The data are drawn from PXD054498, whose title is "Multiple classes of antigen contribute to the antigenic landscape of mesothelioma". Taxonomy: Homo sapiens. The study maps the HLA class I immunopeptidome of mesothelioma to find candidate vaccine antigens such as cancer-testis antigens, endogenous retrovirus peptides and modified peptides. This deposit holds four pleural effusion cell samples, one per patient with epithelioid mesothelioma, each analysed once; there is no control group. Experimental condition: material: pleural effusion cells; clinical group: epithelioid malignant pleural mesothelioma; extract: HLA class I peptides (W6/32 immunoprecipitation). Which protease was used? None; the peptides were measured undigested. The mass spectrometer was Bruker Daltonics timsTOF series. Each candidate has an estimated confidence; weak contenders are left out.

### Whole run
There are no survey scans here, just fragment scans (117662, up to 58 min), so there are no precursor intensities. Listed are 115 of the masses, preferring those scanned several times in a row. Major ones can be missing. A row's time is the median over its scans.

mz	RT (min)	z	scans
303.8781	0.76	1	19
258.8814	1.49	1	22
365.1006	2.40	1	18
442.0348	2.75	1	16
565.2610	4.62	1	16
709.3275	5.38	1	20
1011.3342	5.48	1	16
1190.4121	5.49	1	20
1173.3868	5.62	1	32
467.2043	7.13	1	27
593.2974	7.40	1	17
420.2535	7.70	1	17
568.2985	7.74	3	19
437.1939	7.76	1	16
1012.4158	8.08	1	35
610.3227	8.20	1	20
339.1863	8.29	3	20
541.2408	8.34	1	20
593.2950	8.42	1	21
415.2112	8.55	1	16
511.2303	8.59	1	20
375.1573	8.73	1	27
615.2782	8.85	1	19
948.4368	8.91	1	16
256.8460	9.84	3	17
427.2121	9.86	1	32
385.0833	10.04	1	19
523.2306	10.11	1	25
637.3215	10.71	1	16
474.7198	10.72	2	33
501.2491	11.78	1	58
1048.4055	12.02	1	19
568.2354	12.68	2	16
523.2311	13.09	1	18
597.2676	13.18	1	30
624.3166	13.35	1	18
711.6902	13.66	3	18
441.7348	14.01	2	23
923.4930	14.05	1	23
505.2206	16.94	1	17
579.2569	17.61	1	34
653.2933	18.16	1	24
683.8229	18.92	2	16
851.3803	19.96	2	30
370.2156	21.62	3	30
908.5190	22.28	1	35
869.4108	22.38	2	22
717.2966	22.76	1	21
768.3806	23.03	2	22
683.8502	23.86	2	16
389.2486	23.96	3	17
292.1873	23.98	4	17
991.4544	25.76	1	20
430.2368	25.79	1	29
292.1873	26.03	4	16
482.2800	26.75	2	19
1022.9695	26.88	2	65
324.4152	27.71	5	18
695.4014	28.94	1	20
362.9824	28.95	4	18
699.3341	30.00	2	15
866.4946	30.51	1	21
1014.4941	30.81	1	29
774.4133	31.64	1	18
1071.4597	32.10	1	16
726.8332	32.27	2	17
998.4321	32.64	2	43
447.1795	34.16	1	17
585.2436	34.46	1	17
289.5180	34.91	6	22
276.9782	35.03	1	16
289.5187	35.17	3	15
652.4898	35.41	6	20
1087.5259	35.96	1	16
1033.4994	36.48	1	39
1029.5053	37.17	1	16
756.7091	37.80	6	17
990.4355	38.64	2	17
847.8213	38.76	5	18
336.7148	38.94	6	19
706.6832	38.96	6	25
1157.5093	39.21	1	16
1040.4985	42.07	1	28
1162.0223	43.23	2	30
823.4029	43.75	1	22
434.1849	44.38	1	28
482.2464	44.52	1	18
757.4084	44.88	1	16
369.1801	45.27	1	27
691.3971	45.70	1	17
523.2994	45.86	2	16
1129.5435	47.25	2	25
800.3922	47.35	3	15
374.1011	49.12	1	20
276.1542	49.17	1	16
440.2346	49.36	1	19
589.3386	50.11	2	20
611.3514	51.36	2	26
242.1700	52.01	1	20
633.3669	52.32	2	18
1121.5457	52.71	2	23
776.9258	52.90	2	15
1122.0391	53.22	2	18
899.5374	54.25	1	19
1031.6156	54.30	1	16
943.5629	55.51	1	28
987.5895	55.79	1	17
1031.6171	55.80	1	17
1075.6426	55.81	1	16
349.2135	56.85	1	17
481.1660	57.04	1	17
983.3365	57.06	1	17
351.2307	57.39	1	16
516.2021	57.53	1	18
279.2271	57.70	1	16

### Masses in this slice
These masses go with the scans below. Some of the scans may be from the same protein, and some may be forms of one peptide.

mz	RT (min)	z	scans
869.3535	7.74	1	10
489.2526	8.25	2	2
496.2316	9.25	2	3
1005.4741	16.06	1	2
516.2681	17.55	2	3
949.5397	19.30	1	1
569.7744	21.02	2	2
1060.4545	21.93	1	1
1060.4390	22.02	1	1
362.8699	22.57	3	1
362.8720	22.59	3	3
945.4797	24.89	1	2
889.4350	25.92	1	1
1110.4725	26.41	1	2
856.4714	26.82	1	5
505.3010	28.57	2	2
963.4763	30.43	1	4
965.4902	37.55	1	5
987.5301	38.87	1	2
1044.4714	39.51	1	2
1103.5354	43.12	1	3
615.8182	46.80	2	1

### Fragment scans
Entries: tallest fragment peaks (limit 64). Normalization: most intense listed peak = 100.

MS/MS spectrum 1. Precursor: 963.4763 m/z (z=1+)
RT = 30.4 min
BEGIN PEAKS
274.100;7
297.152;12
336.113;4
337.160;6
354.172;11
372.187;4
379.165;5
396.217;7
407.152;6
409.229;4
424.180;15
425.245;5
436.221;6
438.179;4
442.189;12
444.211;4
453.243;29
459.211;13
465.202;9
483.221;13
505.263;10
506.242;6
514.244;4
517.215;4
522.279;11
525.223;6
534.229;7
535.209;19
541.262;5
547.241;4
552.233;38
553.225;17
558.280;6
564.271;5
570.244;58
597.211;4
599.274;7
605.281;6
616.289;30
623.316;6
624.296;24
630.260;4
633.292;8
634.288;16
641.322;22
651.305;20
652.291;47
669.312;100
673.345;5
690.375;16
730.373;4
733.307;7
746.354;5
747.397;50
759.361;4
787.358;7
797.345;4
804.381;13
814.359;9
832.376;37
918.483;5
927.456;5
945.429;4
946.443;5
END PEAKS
Possible identities:
1. SEGPAQVYL (near certain, 99%)
From: Glutamate-rich WD repeat-containing protein 1 (GRWD1, Q9BQ67)
Peaks accounted for: {"274.100": "b3", "297.152": "int PAQ", "354.172": "int GPAQ", "396.217": "int PAQV", "424.180": "b5-H2O", "442.189": "b5", "505.263": "y4-NH3", "522.279": "y4", "552.233": "b6-H2O", "553.225": "b6-NH3", "570.244": "b6", "641.322": "a7", "651.305": "b7-H2O", "652.291": "b7-NH3", "669.312": "b7", "673.345": "y6-NH3", "690.375": "y6", "730.373": "y7-NH3", "747.397": "y7", "804.381": "a8", "814.359": "b8-H2O", "832.376": "b8", "946.443": "precursor-NH3"}

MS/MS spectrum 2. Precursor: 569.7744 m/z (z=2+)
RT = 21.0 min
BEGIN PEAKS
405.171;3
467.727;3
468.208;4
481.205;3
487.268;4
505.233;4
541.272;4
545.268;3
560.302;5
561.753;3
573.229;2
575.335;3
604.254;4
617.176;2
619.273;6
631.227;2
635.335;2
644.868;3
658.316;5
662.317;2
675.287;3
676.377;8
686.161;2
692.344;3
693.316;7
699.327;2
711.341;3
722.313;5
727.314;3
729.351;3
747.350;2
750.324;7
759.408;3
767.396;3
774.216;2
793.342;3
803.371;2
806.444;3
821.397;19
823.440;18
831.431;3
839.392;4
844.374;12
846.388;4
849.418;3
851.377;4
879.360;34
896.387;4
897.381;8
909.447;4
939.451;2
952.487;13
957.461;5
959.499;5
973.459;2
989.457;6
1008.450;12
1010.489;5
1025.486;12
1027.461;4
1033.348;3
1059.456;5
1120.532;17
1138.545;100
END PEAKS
Possible identities:
1. GEEFRMEKL (near certain, 98%)
From: Alpha-2-macroglobulin receptor-associated protein (LRPAP1, P30533)
Peaks accounted for: {"467.727": "y7-H2O++", "541.272": "y8++", "619.273": "b5", "676.377": "y5", "750.324": "b6", "806.444": "y6-NH3", "823.440": "y6", "851.377": "a7", "879.360": "b7", "952.487": "y7", "989.457": "b8-H2O", "1138.545": "precursor"}

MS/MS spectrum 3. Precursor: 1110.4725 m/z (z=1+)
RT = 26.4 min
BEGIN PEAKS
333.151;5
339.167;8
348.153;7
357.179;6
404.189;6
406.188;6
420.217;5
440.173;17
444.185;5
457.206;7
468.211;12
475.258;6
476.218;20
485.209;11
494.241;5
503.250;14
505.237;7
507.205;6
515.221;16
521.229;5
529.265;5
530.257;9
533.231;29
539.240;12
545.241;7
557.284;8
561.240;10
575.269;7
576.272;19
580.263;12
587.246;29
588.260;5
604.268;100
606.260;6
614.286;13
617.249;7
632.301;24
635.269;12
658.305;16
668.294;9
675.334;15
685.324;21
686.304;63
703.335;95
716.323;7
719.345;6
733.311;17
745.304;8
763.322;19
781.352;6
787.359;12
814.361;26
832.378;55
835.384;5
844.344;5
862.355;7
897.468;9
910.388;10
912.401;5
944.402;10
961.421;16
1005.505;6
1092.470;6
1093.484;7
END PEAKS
Possible identities:
1. AEFQGAVEEM (near certain, 99%)
From: Fibrocystin-L (PKHD1L1, Q86WI1)
Peaks accounted for: {"333.151": "int FQG", "348.153": "b3", "357.179": "int GAVE", "404.189": "int FQGA", "505.237": "a5", "507.205": "y4", "515.221": "b5-H2O", "533.231": "b5", "576.272": "a6", "587.246": "b6-NH3", "604.268": "b6", "617.249": "y6-H2O", "635.269": "y6", "675.334": "a7", "685.324": "b7-H2O", "686.304": "b7-NH3", "703.335": "b7", "745.304": "y7-H2O", "763.322": "y7", "814.361": "b8-H2O", "832.378": "b8", "910.388": "y8", "944.402": "b9-NH3", "961.421": "b9", "1092.470": "precursor-H2O", "1093.484": "precursor-H2O isotope"}

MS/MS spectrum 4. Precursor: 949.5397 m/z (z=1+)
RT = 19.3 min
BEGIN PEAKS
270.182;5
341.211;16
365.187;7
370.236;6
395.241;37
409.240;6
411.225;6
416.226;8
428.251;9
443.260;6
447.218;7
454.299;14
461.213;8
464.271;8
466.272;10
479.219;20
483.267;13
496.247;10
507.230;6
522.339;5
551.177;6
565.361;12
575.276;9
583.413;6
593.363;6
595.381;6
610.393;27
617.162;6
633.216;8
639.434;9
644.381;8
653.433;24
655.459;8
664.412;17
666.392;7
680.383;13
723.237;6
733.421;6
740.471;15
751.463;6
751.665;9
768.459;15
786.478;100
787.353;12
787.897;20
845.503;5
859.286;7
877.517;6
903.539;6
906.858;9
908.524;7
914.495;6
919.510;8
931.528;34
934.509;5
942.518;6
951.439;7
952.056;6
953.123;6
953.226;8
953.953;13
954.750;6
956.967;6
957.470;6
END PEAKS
Possible identities:
1. VVAALRASY (near certain, 99%)
From: UV excision repair protein RAD23 homolog A (RAD23A, P54725)
Peaks accounted for: {"270.182": "b3", "341.211": "b4", "428.251": "int LRAS", "454.299": "b5", "479.219": "y4-NH3", "496.247": "y4", "593.363": "b6-NH3", "610.393": "b6", "664.412": "b7-NH3", "680.383": "y6", "733.421": "y7-H2O", "740.471": "a8", "751.463": "b8-NH3", "768.459": "b8", "931.528": "precursor-H2O"}

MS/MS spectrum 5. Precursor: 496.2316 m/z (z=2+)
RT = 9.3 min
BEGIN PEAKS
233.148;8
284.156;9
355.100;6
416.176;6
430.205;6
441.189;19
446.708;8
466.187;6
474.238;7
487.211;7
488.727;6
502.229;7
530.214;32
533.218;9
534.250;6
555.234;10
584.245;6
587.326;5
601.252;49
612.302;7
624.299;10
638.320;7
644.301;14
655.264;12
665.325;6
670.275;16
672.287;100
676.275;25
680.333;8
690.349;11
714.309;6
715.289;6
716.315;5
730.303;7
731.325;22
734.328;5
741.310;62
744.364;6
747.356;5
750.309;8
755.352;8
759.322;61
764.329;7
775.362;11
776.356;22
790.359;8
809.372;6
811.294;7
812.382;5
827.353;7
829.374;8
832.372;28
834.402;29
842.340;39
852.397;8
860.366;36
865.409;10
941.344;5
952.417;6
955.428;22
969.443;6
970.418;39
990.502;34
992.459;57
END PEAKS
Possible identities:
1. REEDAASTL (near certain, 99%)
From: UV excision repair protein RAD23 homolog A (RAD23A, P54725)
Peaks accounted for: {"233.148": "y2", "530.214": "b4", "601.252": "b5", "644.301": "a6", "655.264": "b6-NH3", "672.287": "b6", "731.325": "a7", "741.310": "b7-H2O", "759.322": "b7", "832.372": "a8", "860.366": "b8"}

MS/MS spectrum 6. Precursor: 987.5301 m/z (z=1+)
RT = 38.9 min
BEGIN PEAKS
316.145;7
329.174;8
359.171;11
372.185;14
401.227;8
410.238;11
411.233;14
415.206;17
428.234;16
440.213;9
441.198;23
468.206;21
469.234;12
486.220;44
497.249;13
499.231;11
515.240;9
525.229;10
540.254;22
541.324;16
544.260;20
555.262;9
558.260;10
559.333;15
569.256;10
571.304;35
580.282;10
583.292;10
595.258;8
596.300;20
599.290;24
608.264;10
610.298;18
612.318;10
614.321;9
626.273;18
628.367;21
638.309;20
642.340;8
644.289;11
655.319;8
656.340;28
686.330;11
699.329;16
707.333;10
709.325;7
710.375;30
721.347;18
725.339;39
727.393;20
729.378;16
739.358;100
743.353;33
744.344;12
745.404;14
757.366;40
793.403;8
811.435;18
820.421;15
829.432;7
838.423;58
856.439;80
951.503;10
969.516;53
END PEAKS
Possible identities:
1. IEGEGLGTVL (near certain, 99%)
From: Fibrocystin-L (PKHD1L1, Q86WI1)
Peaks accounted for: {"329.174": "int GLGT", "468.206": "b5-H2O", "486.220": "b5", "541.324": "y6-H2O", "559.333": "y6", "571.304": "a6", "599.290": "b6", "638.309": "b7-H2O", "656.340": "b7", "727.393": "y8-H2O", "729.378": "a8", "739.358": "b8-H2O", "745.404": "y8", "757.366": "b8", "838.423": "b9-H2O", "856.439": "b9", "969.516": "precursor-H2O"}

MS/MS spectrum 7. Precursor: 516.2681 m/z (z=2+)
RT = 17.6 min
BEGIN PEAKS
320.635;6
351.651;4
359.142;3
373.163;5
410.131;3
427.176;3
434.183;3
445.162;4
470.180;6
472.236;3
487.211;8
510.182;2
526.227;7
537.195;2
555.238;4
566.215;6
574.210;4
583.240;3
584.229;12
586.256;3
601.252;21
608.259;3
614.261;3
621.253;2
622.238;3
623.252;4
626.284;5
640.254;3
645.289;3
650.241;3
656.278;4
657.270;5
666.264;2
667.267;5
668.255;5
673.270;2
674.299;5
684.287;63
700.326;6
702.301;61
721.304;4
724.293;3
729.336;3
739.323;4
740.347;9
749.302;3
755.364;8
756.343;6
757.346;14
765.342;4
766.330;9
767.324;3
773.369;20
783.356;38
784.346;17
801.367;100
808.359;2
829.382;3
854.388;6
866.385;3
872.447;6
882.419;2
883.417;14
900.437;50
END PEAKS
Possible identities:
1. KEDNNTVVL (near certain, 99%)
From: Nuclear receptor coactivator 7 (NCOA7, Q8NI08)
Peaks accounted for: {"351.651": "b6++", "373.163": "b3", "445.162": "int DNNT", "470.180": "b4-NH3", "487.211": "b4", "583.240": "b5-H2O", "584.229": "b5-NH3", "601.252": "b5", "674.299": "a6", "684.287": "b6-H2O", "702.301": "b6", "773.369": "a7", "783.356": "b7-H2O", "784.346": "b7-NH3", "801.367": "b7", "872.447": "a8", "882.419": "b8-H2O", "883.417": "b8-NH3", "900.437": "b8"}

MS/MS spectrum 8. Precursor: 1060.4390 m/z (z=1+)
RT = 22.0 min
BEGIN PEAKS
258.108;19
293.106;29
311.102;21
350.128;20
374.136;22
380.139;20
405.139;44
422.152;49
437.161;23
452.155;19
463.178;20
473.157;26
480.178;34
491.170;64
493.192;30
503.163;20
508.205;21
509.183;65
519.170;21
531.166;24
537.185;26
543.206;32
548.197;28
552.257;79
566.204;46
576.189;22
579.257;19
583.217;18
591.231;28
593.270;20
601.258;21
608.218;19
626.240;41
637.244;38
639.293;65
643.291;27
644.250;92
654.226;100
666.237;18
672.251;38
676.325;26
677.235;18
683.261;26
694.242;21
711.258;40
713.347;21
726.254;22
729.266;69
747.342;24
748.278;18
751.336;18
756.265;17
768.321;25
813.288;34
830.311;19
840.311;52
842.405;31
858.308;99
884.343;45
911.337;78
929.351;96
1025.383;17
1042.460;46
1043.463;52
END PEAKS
Possible identities:
1. YEESYGEAL (near certain, 99%)
From: Tetratricopeptide repeat protein 5 (TTC5, Q8N0Z6)
Peaks accounted for: {"258.108": "int GEA", "293.106": "b2", "350.128": "int YGE", "380.139": "int ESY", "422.152": "b3", "437.161": "int ESYG", "491.170": "b4-H2O", "509.183": "b4", "552.257": "y5", "639.293": "y6", "644.250": "a5", "654.226": "b5-H2O", "672.251": "b5", "711.258": "b6-H2O", "729.266": "b6", "768.321": "y7", "830.311": "a7", "840.311": "b7-H2O", "858.308": "b7", "911.337": "b8-H2O", "929.351": "b8"}

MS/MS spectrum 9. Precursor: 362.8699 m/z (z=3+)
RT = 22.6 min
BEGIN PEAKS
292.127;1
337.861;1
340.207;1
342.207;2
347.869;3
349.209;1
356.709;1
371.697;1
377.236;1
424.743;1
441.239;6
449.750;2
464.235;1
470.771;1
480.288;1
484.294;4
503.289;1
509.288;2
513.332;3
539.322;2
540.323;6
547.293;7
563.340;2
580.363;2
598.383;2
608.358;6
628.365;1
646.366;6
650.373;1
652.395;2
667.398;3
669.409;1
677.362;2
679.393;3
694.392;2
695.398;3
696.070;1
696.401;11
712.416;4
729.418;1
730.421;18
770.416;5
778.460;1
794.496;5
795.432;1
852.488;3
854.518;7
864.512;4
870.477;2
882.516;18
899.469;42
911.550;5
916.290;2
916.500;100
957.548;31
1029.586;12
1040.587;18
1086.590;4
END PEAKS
Possible identities:
1. GINRVRVSW (very likely, 90%)
From: Glutamate-rich WD repeat-containing protein 1 (GRWD1, Q9BQ67)
Peaks accounted for: {"292.127": "y2", "340.207": "b6-NH3++", "449.750": "y7-H2O++", "540.323": "b5", "547.293": "y4", "646.366": "y5", "679.393": "b6-NH3", "778.460": "b7-NH3", "854.518": "a8", "864.512": "b8-H2O", "882.516": "b8", "899.469": "y7-NH3", "916.500": "y7", "1029.586": "y8"}

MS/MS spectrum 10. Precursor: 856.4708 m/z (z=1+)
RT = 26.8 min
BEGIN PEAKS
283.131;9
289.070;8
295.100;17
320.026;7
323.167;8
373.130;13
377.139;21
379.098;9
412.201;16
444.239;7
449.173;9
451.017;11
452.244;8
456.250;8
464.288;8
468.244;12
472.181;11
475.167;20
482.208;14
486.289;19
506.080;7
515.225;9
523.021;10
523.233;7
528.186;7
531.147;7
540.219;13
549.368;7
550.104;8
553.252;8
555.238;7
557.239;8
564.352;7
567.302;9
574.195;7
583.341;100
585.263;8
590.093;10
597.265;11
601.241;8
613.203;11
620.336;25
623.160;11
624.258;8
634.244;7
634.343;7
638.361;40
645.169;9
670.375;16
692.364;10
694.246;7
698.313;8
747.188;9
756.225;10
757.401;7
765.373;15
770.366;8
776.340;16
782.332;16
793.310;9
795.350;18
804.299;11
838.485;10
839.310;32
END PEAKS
Possible identities:
1. VSSPPVASL (near certain, 99%)
From: Fibrocystin-L (PKHD1L1, Q86WI1)
Peaks accounted for: {"452.244": "int PPVAS", "468.244": "b5", "486.289": "y5", "567.302": "b6", "583.341": "y6", "620.336": "b7-H2O", "638.361": "b7", "670.375": "y7", "757.401": "y8"}

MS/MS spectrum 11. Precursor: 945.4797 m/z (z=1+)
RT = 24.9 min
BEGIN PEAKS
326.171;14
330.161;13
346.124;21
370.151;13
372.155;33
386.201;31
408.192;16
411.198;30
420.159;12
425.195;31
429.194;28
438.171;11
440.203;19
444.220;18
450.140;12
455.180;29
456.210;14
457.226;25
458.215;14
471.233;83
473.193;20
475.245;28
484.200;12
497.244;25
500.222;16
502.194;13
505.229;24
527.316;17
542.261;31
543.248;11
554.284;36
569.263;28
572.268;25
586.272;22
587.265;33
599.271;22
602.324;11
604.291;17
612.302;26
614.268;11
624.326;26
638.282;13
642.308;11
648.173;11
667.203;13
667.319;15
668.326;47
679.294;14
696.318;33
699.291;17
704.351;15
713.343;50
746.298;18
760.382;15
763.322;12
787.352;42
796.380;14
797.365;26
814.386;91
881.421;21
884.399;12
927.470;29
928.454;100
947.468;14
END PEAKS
Possible identities:
1. LEVEAGNTL (near certain, 99%)
From: Receptor-type tyrosine-protein phosphatase C (PTPRC, P08575)
Peaks accounted for: {"386.201": "y4-H2O", "429.194": "int EVEA", "457.226": "y5-H2O", "458.215": "y5-NH3", "471.233": "b4", "475.245": "y5", "542.261": "b5", "586.272": "y6-H2O", "587.265": "y6-NH3", "604.291": "y6", "696.318": "b7-NH3", "713.343": "b7", "796.380": "b8-H2O", "797.365": "b8-NH3", "814.386": "b8", "927.470": "precursor-H2O", "928.454": "precursor-NH3"}

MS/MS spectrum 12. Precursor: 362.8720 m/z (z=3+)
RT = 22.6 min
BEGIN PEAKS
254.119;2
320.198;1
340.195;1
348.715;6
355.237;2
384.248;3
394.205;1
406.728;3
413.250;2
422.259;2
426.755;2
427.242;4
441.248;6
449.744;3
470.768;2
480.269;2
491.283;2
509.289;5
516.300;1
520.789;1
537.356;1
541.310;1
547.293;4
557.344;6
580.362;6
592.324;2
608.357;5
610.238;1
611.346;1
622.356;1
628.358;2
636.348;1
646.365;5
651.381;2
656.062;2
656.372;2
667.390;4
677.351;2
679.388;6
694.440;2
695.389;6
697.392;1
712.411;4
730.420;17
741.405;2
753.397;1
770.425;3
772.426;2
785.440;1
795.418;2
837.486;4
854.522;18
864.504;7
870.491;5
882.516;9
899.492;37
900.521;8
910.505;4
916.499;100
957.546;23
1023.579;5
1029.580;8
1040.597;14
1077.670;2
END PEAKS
The same precursor as scan 9 and at about the same time. The peaks in common include scan 9's b8, y4, y5, y7 and y8.
Possible identities:
1. GINRVRVSW (very likely, 95%)
From: Glutamate-rich WD repeat-containing protein 1 (GRWD1, Q9BQ67)
Peaks accounted for: {"340.195": "b6-NH3++", "348.715": "b6++", "355.237": "int VRV", "413.250": "a4", "441.248": "b4", "449.744": "y7-H2O++", "547.293": "y4", "628.358": "y5-H2O", "646.365": "y5", "679.388": "b6-NH3", "785.440": "y6-NH3", "854.522": "a8", "864.504": "b8-H2O", "882.516": "b8", "916.499": "y7", "1029.580": "y8"}

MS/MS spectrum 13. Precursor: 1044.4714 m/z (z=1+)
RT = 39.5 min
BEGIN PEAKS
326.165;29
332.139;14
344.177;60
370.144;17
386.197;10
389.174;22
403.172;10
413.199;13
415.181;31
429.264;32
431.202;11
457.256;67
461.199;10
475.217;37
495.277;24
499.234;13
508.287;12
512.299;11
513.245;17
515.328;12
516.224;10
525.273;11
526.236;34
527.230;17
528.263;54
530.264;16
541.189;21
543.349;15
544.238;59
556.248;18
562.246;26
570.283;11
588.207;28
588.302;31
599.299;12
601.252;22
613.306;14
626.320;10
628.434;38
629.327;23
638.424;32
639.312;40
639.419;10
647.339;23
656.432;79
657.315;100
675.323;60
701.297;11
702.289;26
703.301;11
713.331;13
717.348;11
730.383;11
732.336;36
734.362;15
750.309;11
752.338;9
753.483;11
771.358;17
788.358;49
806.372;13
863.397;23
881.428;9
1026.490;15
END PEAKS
Possible identities:
1. LTEIMSMGY (near certain, 99%)
From: UV excision repair protein RAD23 homolog A (RAD23A, P54725)
Peaks accounted for: {"344.177": "b3", "370.144": "y3", "429.264": "a4", "457.256": "b4", "461.199": "int EIMS", "475.217": "int TEIM", "570.283": "b5-H2O", "588.207": "y5", "588.302": "b5", "647.339": "a6", "657.315": "b6-H2O", "675.323": "b6", "701.297": "y6", "788.358": "b7-H2O", "806.372": "b7", "863.397": "b8"}
Probable co-eluting peptide: KIISTLPSW, charge 1, m/z 1044.60; its peaks: y3 389.174, b5 543.349, b6 656.432, b7 753.483

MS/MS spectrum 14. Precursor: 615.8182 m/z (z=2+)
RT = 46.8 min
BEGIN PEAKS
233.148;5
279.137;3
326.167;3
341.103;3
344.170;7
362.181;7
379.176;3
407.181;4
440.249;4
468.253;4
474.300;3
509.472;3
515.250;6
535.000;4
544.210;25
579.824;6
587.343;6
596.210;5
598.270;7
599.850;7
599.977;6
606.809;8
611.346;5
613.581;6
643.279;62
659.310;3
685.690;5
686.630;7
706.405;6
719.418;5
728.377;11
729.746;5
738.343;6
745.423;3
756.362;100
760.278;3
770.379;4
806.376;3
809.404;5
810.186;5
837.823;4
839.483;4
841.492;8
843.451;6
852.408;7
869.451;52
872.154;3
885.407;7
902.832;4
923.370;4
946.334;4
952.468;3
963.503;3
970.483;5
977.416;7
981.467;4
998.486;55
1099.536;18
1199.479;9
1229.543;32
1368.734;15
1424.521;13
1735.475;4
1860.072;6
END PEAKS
Possible identities:
1. HEYNVLLETL (near certain, 99%)
From: Alpha-2-macroglobulin receptor-associated protein (LRPAP1, P30533)
Peaks accounted for: {"233.148": "y2", "544.210": "b4", "606.809": "precursor-H2O++", "643.279": "b5", "728.377": "a6", "756.362": "b6", "869.451": "b7", "970.483": "a8", "981.467": "b8-NH3", "998.486": "b8", "1099.536": "b9"}

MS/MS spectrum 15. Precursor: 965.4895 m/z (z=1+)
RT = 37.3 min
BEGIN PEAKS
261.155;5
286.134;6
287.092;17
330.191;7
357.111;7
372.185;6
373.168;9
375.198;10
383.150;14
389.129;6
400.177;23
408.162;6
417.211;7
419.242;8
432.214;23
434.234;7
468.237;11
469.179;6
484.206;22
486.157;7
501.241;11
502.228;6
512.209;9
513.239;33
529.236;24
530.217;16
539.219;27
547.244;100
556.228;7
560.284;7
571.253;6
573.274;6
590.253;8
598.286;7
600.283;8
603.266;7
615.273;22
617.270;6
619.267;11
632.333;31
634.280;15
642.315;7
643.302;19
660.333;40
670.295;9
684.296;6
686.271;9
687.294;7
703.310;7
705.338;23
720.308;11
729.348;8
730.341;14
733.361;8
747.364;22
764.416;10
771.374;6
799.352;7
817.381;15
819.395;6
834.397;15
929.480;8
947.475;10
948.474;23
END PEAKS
Possible identities:
1. FINGDISSL (near certain, 99%)
From: Nuclear receptor coactivator 7 (NCOA7, Q8NI08)
Peaks accounted for: {"261.155": "b2", "286.134": "int GDI", "287.092": "int NGD", "373.168": "int GDIS", "375.198": "b3", "400.177": "int INGD", "419.242": "y4", "432.214": "b4", "529.236": "b5-H2O", "530.217": "b5-NH3", "547.244": "b5", "573.274": "y6-H2O", "632.333": "a6", "642.315": "b6-H2O", "643.302": "b6-NH3", "660.333": "b6", "705.338": "y7", "729.348": "b7-H2O", "730.341": "b7-NH3", "747.364": "b7", "817.381": "b8-NH3", "834.397": "b8", "947.475": "precursor-H2O", "948.474": "precursor-NH3"}

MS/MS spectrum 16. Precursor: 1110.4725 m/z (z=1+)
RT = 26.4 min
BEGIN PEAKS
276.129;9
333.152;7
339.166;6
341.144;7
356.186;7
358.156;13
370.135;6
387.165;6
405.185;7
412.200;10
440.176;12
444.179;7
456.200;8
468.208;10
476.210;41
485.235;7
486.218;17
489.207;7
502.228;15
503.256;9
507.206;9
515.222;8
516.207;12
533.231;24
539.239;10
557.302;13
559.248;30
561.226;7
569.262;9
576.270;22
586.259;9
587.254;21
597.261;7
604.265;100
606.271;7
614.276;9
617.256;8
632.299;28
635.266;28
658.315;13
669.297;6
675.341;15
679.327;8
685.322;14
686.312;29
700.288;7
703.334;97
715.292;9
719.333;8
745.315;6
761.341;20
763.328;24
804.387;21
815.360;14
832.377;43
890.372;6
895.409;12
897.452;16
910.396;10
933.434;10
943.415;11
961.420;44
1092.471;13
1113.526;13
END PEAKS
The same precursor as scan 3 and at about the same time. Shared peaks include scan 3's b6, b7, b8, b9, y4, y6, y7 and y8.
Possible identities:
1. AEFQGAVEEM (near certain, 99%)
From: Fibrocystin-L (PKHD1L1, Q86WI1)
Peaks accounted for: {"276.129": "int FQ", "333.152": "int FQG", "356.186": "int QGAV", "358.156": "int VEE", "476.210": "b4", "507.206": "y4", "515.222": "b5-H2O", "516.207": "b5-NH3", "533.231": "b5", "576.270": "a6", "586.259": "b6-H2O", "604.265": "b6", "617.256": "y6-H2O", "635.266": "y6", "675.341": "a7", "685.322": "b7-H2O", "686.312": "b7-NH3", "703.334": "b7", "745.315": "y7-H2O", "763.328": "y7", "804.387": "a8", "815.360": "b8-NH3", "832.377": "b8", "910.396": "y8", "933.434": "a9", "943.415": "b9-H2O", "961.420": "b9"}

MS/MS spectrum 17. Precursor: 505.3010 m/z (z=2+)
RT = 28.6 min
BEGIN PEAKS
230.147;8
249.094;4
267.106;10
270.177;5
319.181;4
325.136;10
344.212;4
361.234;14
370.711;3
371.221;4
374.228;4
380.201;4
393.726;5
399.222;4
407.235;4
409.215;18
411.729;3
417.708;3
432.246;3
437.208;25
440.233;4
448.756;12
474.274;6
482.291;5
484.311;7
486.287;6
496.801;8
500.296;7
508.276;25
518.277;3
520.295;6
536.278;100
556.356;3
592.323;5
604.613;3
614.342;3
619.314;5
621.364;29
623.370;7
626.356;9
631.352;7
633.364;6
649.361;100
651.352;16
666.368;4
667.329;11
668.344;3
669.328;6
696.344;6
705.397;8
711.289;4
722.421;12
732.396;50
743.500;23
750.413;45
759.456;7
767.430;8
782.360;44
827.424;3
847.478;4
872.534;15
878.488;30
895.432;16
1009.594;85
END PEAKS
Possible identities:
1. HEGLVLTKL (near certain, 99%)
From: Insulin-like growth factor-binding protein 3 receptor (TMEM219, Q86XT9)
Peaks accounted for: {"230.147": "int TK", "249.094": "b2-H2O", "267.106": "b2", "270.177": "int GLV", "344.212": "y3-NH3", "361.234": "y3", "399.222": "int EGLV", "409.215": "a4", "437.208": "b4", "508.276": "a5", "518.277": "b5-H2O", "536.278": "b5", "556.356": "y5-NH3", "621.364": "a6", "631.352": "b6-H2O", "649.361": "b6", "722.421": "a7", "732.396": "b7-H2O", "743.500": "y7", "750.413": "b7", "872.534": "y8", "878.488": "b8", "1009.594": "precursor"}

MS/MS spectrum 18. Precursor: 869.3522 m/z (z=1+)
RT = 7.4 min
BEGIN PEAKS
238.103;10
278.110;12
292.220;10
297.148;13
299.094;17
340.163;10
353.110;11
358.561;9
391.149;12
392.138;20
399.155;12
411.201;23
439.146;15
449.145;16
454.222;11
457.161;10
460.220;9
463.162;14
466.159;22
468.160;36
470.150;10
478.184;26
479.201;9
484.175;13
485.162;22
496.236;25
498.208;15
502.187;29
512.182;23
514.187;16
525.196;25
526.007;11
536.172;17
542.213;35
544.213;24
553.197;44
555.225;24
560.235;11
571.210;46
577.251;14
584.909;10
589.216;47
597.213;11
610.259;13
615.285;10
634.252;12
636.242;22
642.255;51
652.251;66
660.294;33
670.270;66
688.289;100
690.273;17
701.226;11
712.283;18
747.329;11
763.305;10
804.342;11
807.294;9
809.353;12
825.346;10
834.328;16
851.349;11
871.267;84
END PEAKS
Possible identities:
1. GSDGGQSVY (likely, 80%)
2. GDNSQSVY (long shot, 20%)
From: Adenosine 5'-monophosphoramidase HINT1 (HINT1, P49773), if the peptide is right
Fragments explained for the leading candidate: {"299.094": "b4-H2O", "479.201": "y4-NH3", "484.175": "b6-H2O", "485.162": "b6-NH3", "496.236": "y4", "502.187": "b6", "571.210": "b7-H2O", "589.216": "b7", "660.294": "a8", "670.270": "b8-H2O", "688.289": "b8", "851.349": "precursor-H2O"}

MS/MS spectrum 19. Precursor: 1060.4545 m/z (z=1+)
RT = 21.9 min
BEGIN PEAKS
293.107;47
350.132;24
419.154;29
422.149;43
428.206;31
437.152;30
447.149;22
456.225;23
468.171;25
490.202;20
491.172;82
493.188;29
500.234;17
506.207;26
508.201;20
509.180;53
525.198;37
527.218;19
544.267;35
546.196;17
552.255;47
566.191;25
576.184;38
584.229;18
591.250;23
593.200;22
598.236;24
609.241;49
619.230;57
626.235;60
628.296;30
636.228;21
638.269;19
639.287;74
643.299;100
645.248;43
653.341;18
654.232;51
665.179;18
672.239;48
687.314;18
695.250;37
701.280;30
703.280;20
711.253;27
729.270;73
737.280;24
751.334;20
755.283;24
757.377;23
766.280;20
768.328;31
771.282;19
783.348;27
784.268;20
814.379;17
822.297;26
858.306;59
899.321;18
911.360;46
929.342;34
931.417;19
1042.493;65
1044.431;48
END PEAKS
The same precursor as scan 8 and at about the same time. The peaks in common include that scan's b4, b5, b6, b7, b8, y5, y6 and y7.
Possible identities:
1. YEESYGEAL (very likely, 90%)
From: Tetratricopeptide repeat protein 5 (TTC5, Q8N0Z6)
Peaks accounted for: {"293.107": "b2", "350.132": "int YGE", "422.149": "b3", "491.172": "b4-H2O", "509.180": "b4", "552.255": "y5", "639.287": "y6", "654.232": "b5-H2O", "672.239": "b5", "711.253": "b6-H2O", "729.270": "b6", "768.328": "y7", "858.306": "b7", "929.342": "b8"}

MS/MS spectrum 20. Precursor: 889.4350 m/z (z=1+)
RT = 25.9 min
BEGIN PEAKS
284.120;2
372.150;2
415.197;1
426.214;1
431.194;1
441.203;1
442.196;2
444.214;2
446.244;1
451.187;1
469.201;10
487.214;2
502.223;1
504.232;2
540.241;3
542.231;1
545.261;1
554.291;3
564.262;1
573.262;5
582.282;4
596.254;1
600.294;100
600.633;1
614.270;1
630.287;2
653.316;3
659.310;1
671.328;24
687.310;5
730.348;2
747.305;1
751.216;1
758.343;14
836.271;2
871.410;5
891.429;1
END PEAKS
Possible identities:
1. FAAPGEGGAL (near certain, 98%)
From: Protein capicua homolog (CIC, Q96RK0)
Peaks accounted for: {"284.120": "int PGE", "426.214": "b5-H2O", "444.214": "b5", "469.201": "int PGEGGA", "545.261": "a6", "573.262": "b6", "582.282": "y7-H2O", "600.294": "y7", "630.287": "b7", "653.316": "y8-H2O", "659.310": "a8", "671.328": "y8", "687.310": "b8", "730.348": "a9", "758.343": "b9", "871.410": "precursor-H2O"}

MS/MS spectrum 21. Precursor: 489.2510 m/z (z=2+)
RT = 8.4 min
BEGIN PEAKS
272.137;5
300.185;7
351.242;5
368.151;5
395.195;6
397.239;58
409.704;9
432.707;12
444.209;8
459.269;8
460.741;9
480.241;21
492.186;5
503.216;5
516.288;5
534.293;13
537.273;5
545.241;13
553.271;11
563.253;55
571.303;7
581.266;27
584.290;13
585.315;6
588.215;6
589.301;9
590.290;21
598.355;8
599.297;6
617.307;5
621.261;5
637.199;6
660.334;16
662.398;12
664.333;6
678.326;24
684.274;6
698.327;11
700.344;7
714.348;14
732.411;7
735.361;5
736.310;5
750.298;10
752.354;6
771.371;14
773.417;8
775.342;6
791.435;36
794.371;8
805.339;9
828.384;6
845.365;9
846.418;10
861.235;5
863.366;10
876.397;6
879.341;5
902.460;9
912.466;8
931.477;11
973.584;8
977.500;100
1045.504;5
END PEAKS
Possible identities:
1. GEEKHPPAL (near certain, 99%)
From: Protein capicua homolog (CIC, Q96RK0)
Peaks accounted for: {"300.185": "y3", "395.195": "int EKH", "397.239": "y4", "444.209": "b4", "460.741": "y8++", "480.241": "precursor-H2O++", "534.293": "y5", "553.271": "a5", "563.253": "b5-H2O", "581.266": "b5", "660.334": "b6-H2O", "662.398": "y6", "678.326": "b6", "773.417": "y7-H2O", "775.342": "b7", "791.435": "y7", "828.384": "b8-H2O", "846.418": "b8", "902.460": "y8-H2O", "977.500": "precursor"}

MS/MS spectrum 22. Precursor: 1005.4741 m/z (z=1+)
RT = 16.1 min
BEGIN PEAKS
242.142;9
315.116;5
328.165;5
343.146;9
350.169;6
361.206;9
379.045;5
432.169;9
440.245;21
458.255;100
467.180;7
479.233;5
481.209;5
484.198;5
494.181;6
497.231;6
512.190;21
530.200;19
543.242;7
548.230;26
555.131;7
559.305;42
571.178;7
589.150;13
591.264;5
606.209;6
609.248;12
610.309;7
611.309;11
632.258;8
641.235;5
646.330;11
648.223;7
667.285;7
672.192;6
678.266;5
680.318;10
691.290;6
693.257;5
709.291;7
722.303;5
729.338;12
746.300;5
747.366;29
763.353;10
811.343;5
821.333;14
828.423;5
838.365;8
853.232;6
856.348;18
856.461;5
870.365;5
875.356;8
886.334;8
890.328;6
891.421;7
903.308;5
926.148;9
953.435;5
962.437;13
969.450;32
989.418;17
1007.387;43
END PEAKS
Possible identities:
1. EETSTPTQL (near certain, 99%)
From: EH domain-containing protein 4 (EHD4, Q9H223)
Peaks accounted for: {"242.142": "y2-H2O", "361.206": "y3", "440.245": "y4-H2O", "458.255": "y4", "530.200": "b5-H2O", "548.230": "b5", "559.305": "y5", "646.330": "y6", "746.300": "b7", "747.366": "y7", "856.348": "b8-H2O"}

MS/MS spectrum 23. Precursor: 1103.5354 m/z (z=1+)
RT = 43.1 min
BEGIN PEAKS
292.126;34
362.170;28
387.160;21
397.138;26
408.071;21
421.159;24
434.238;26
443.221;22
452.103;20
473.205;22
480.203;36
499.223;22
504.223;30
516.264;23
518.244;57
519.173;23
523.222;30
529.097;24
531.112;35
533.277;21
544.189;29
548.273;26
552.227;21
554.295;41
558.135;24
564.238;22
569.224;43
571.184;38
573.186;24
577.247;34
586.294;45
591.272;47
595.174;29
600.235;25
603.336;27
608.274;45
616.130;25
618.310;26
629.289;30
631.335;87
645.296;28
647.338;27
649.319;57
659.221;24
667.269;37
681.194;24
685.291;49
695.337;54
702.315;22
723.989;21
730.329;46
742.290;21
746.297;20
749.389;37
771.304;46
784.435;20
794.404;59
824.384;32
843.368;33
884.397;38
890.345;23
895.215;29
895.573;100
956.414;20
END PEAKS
Possible identities:
1. FVDVGLYQY (near certain, 98%)
From: Fibrocystin-L (PKHD1L1, Q86WI1)
Peaks accounted for: {"292.126": "y2-H2O", "362.170": "b3", "443.221": "b4-H2O", "473.205": "y3", "518.244": "b5", "586.294": "y4", "631.335": "b6", "794.404": "b7"}

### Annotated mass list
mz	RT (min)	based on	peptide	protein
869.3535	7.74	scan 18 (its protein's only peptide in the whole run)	GSDGGQSVY (uncertain)	HINT1, if the peptide is right (rests on one peptide)
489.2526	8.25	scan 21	GEEKHPPAL	CIC
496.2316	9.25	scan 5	REEDAASTL	RAD23A
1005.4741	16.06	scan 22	EETSTPTQL	EHD4
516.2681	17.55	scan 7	KEDNNTVVL	NCOA7
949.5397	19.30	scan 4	VVAALRASY	RAD23A
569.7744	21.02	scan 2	GEEFRMEKL	LRPAP1
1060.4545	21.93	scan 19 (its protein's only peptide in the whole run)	YEESYGEAL	TTC5 (rests on one peptide)
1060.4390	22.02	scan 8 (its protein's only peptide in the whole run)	YEESYGEAL	TTC5 (rests on one peptide)
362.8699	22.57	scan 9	GINRVRVSW	GRWD1
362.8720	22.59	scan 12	GINRVRVSW	GRWD1
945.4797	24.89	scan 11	LEVEAGNTL	PTPRC
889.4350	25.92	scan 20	FAAPGEGGAL	CIC
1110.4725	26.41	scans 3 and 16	AEFQGAVEEM	PKHD1L1
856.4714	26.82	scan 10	VSSPPVASL	PKHD1L1
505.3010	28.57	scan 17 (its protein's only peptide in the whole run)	HEGLVLTKL	TMEM219 (rests on one peptide)
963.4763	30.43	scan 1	SEGPAQVYL	GRWD1
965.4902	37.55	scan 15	FINGDISSL	NCOA7
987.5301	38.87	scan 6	IEGEGLGTVL	PKHD1L1
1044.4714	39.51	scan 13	LTEIMSMGY	RAD23A
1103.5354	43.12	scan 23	FVDVGLYQY	PKHD1L1
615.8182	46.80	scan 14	HEYNVLLETL	LRPAP1

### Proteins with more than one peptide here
- Scans 1, 9 and 12: 2 peptides of Glutamate-rich WD repeat-containing protein 1 (GRWD1, Q9BQ67). These scans cover residues 26-34 and 151-159 of its 446 residues.
- Scans 2 and 14: 2 peptides of Alpha-2-macroglobulin receptor-associated protein (LRPAP1, P30533). These scans cover residues 51-59 and 184-193 of its 357 residues.
- Scans 3, 6, 10, 16 and 23: 4 peptides of Fibrocystin-L (PKHD1L1, Q86WI1). These scans cover residues 473-481, 656-665, 1767-1776 and 1828-1836 of its 4243 residues.
- Scans 4, 5 and 13: 3 peptides of UV excision repair protein RAD23 homolog A (RAD23A, P54725). These scans cover residues 149-157, 167-175 and 180-188 of its 363 residues.
- Scans 7 and 15: 2 peptides of Nuclear receptor coactivator 7 (NCOA7, Q8NI08). These scans cover residues 42-50 and 884-892 of its 942 residues.
- Scans 20 and 21: 2 peptides of Protein capicua homolog (CIC, Q96RK0). These scans cover residues 400-408 and 1310-1319 of its 2517 residues.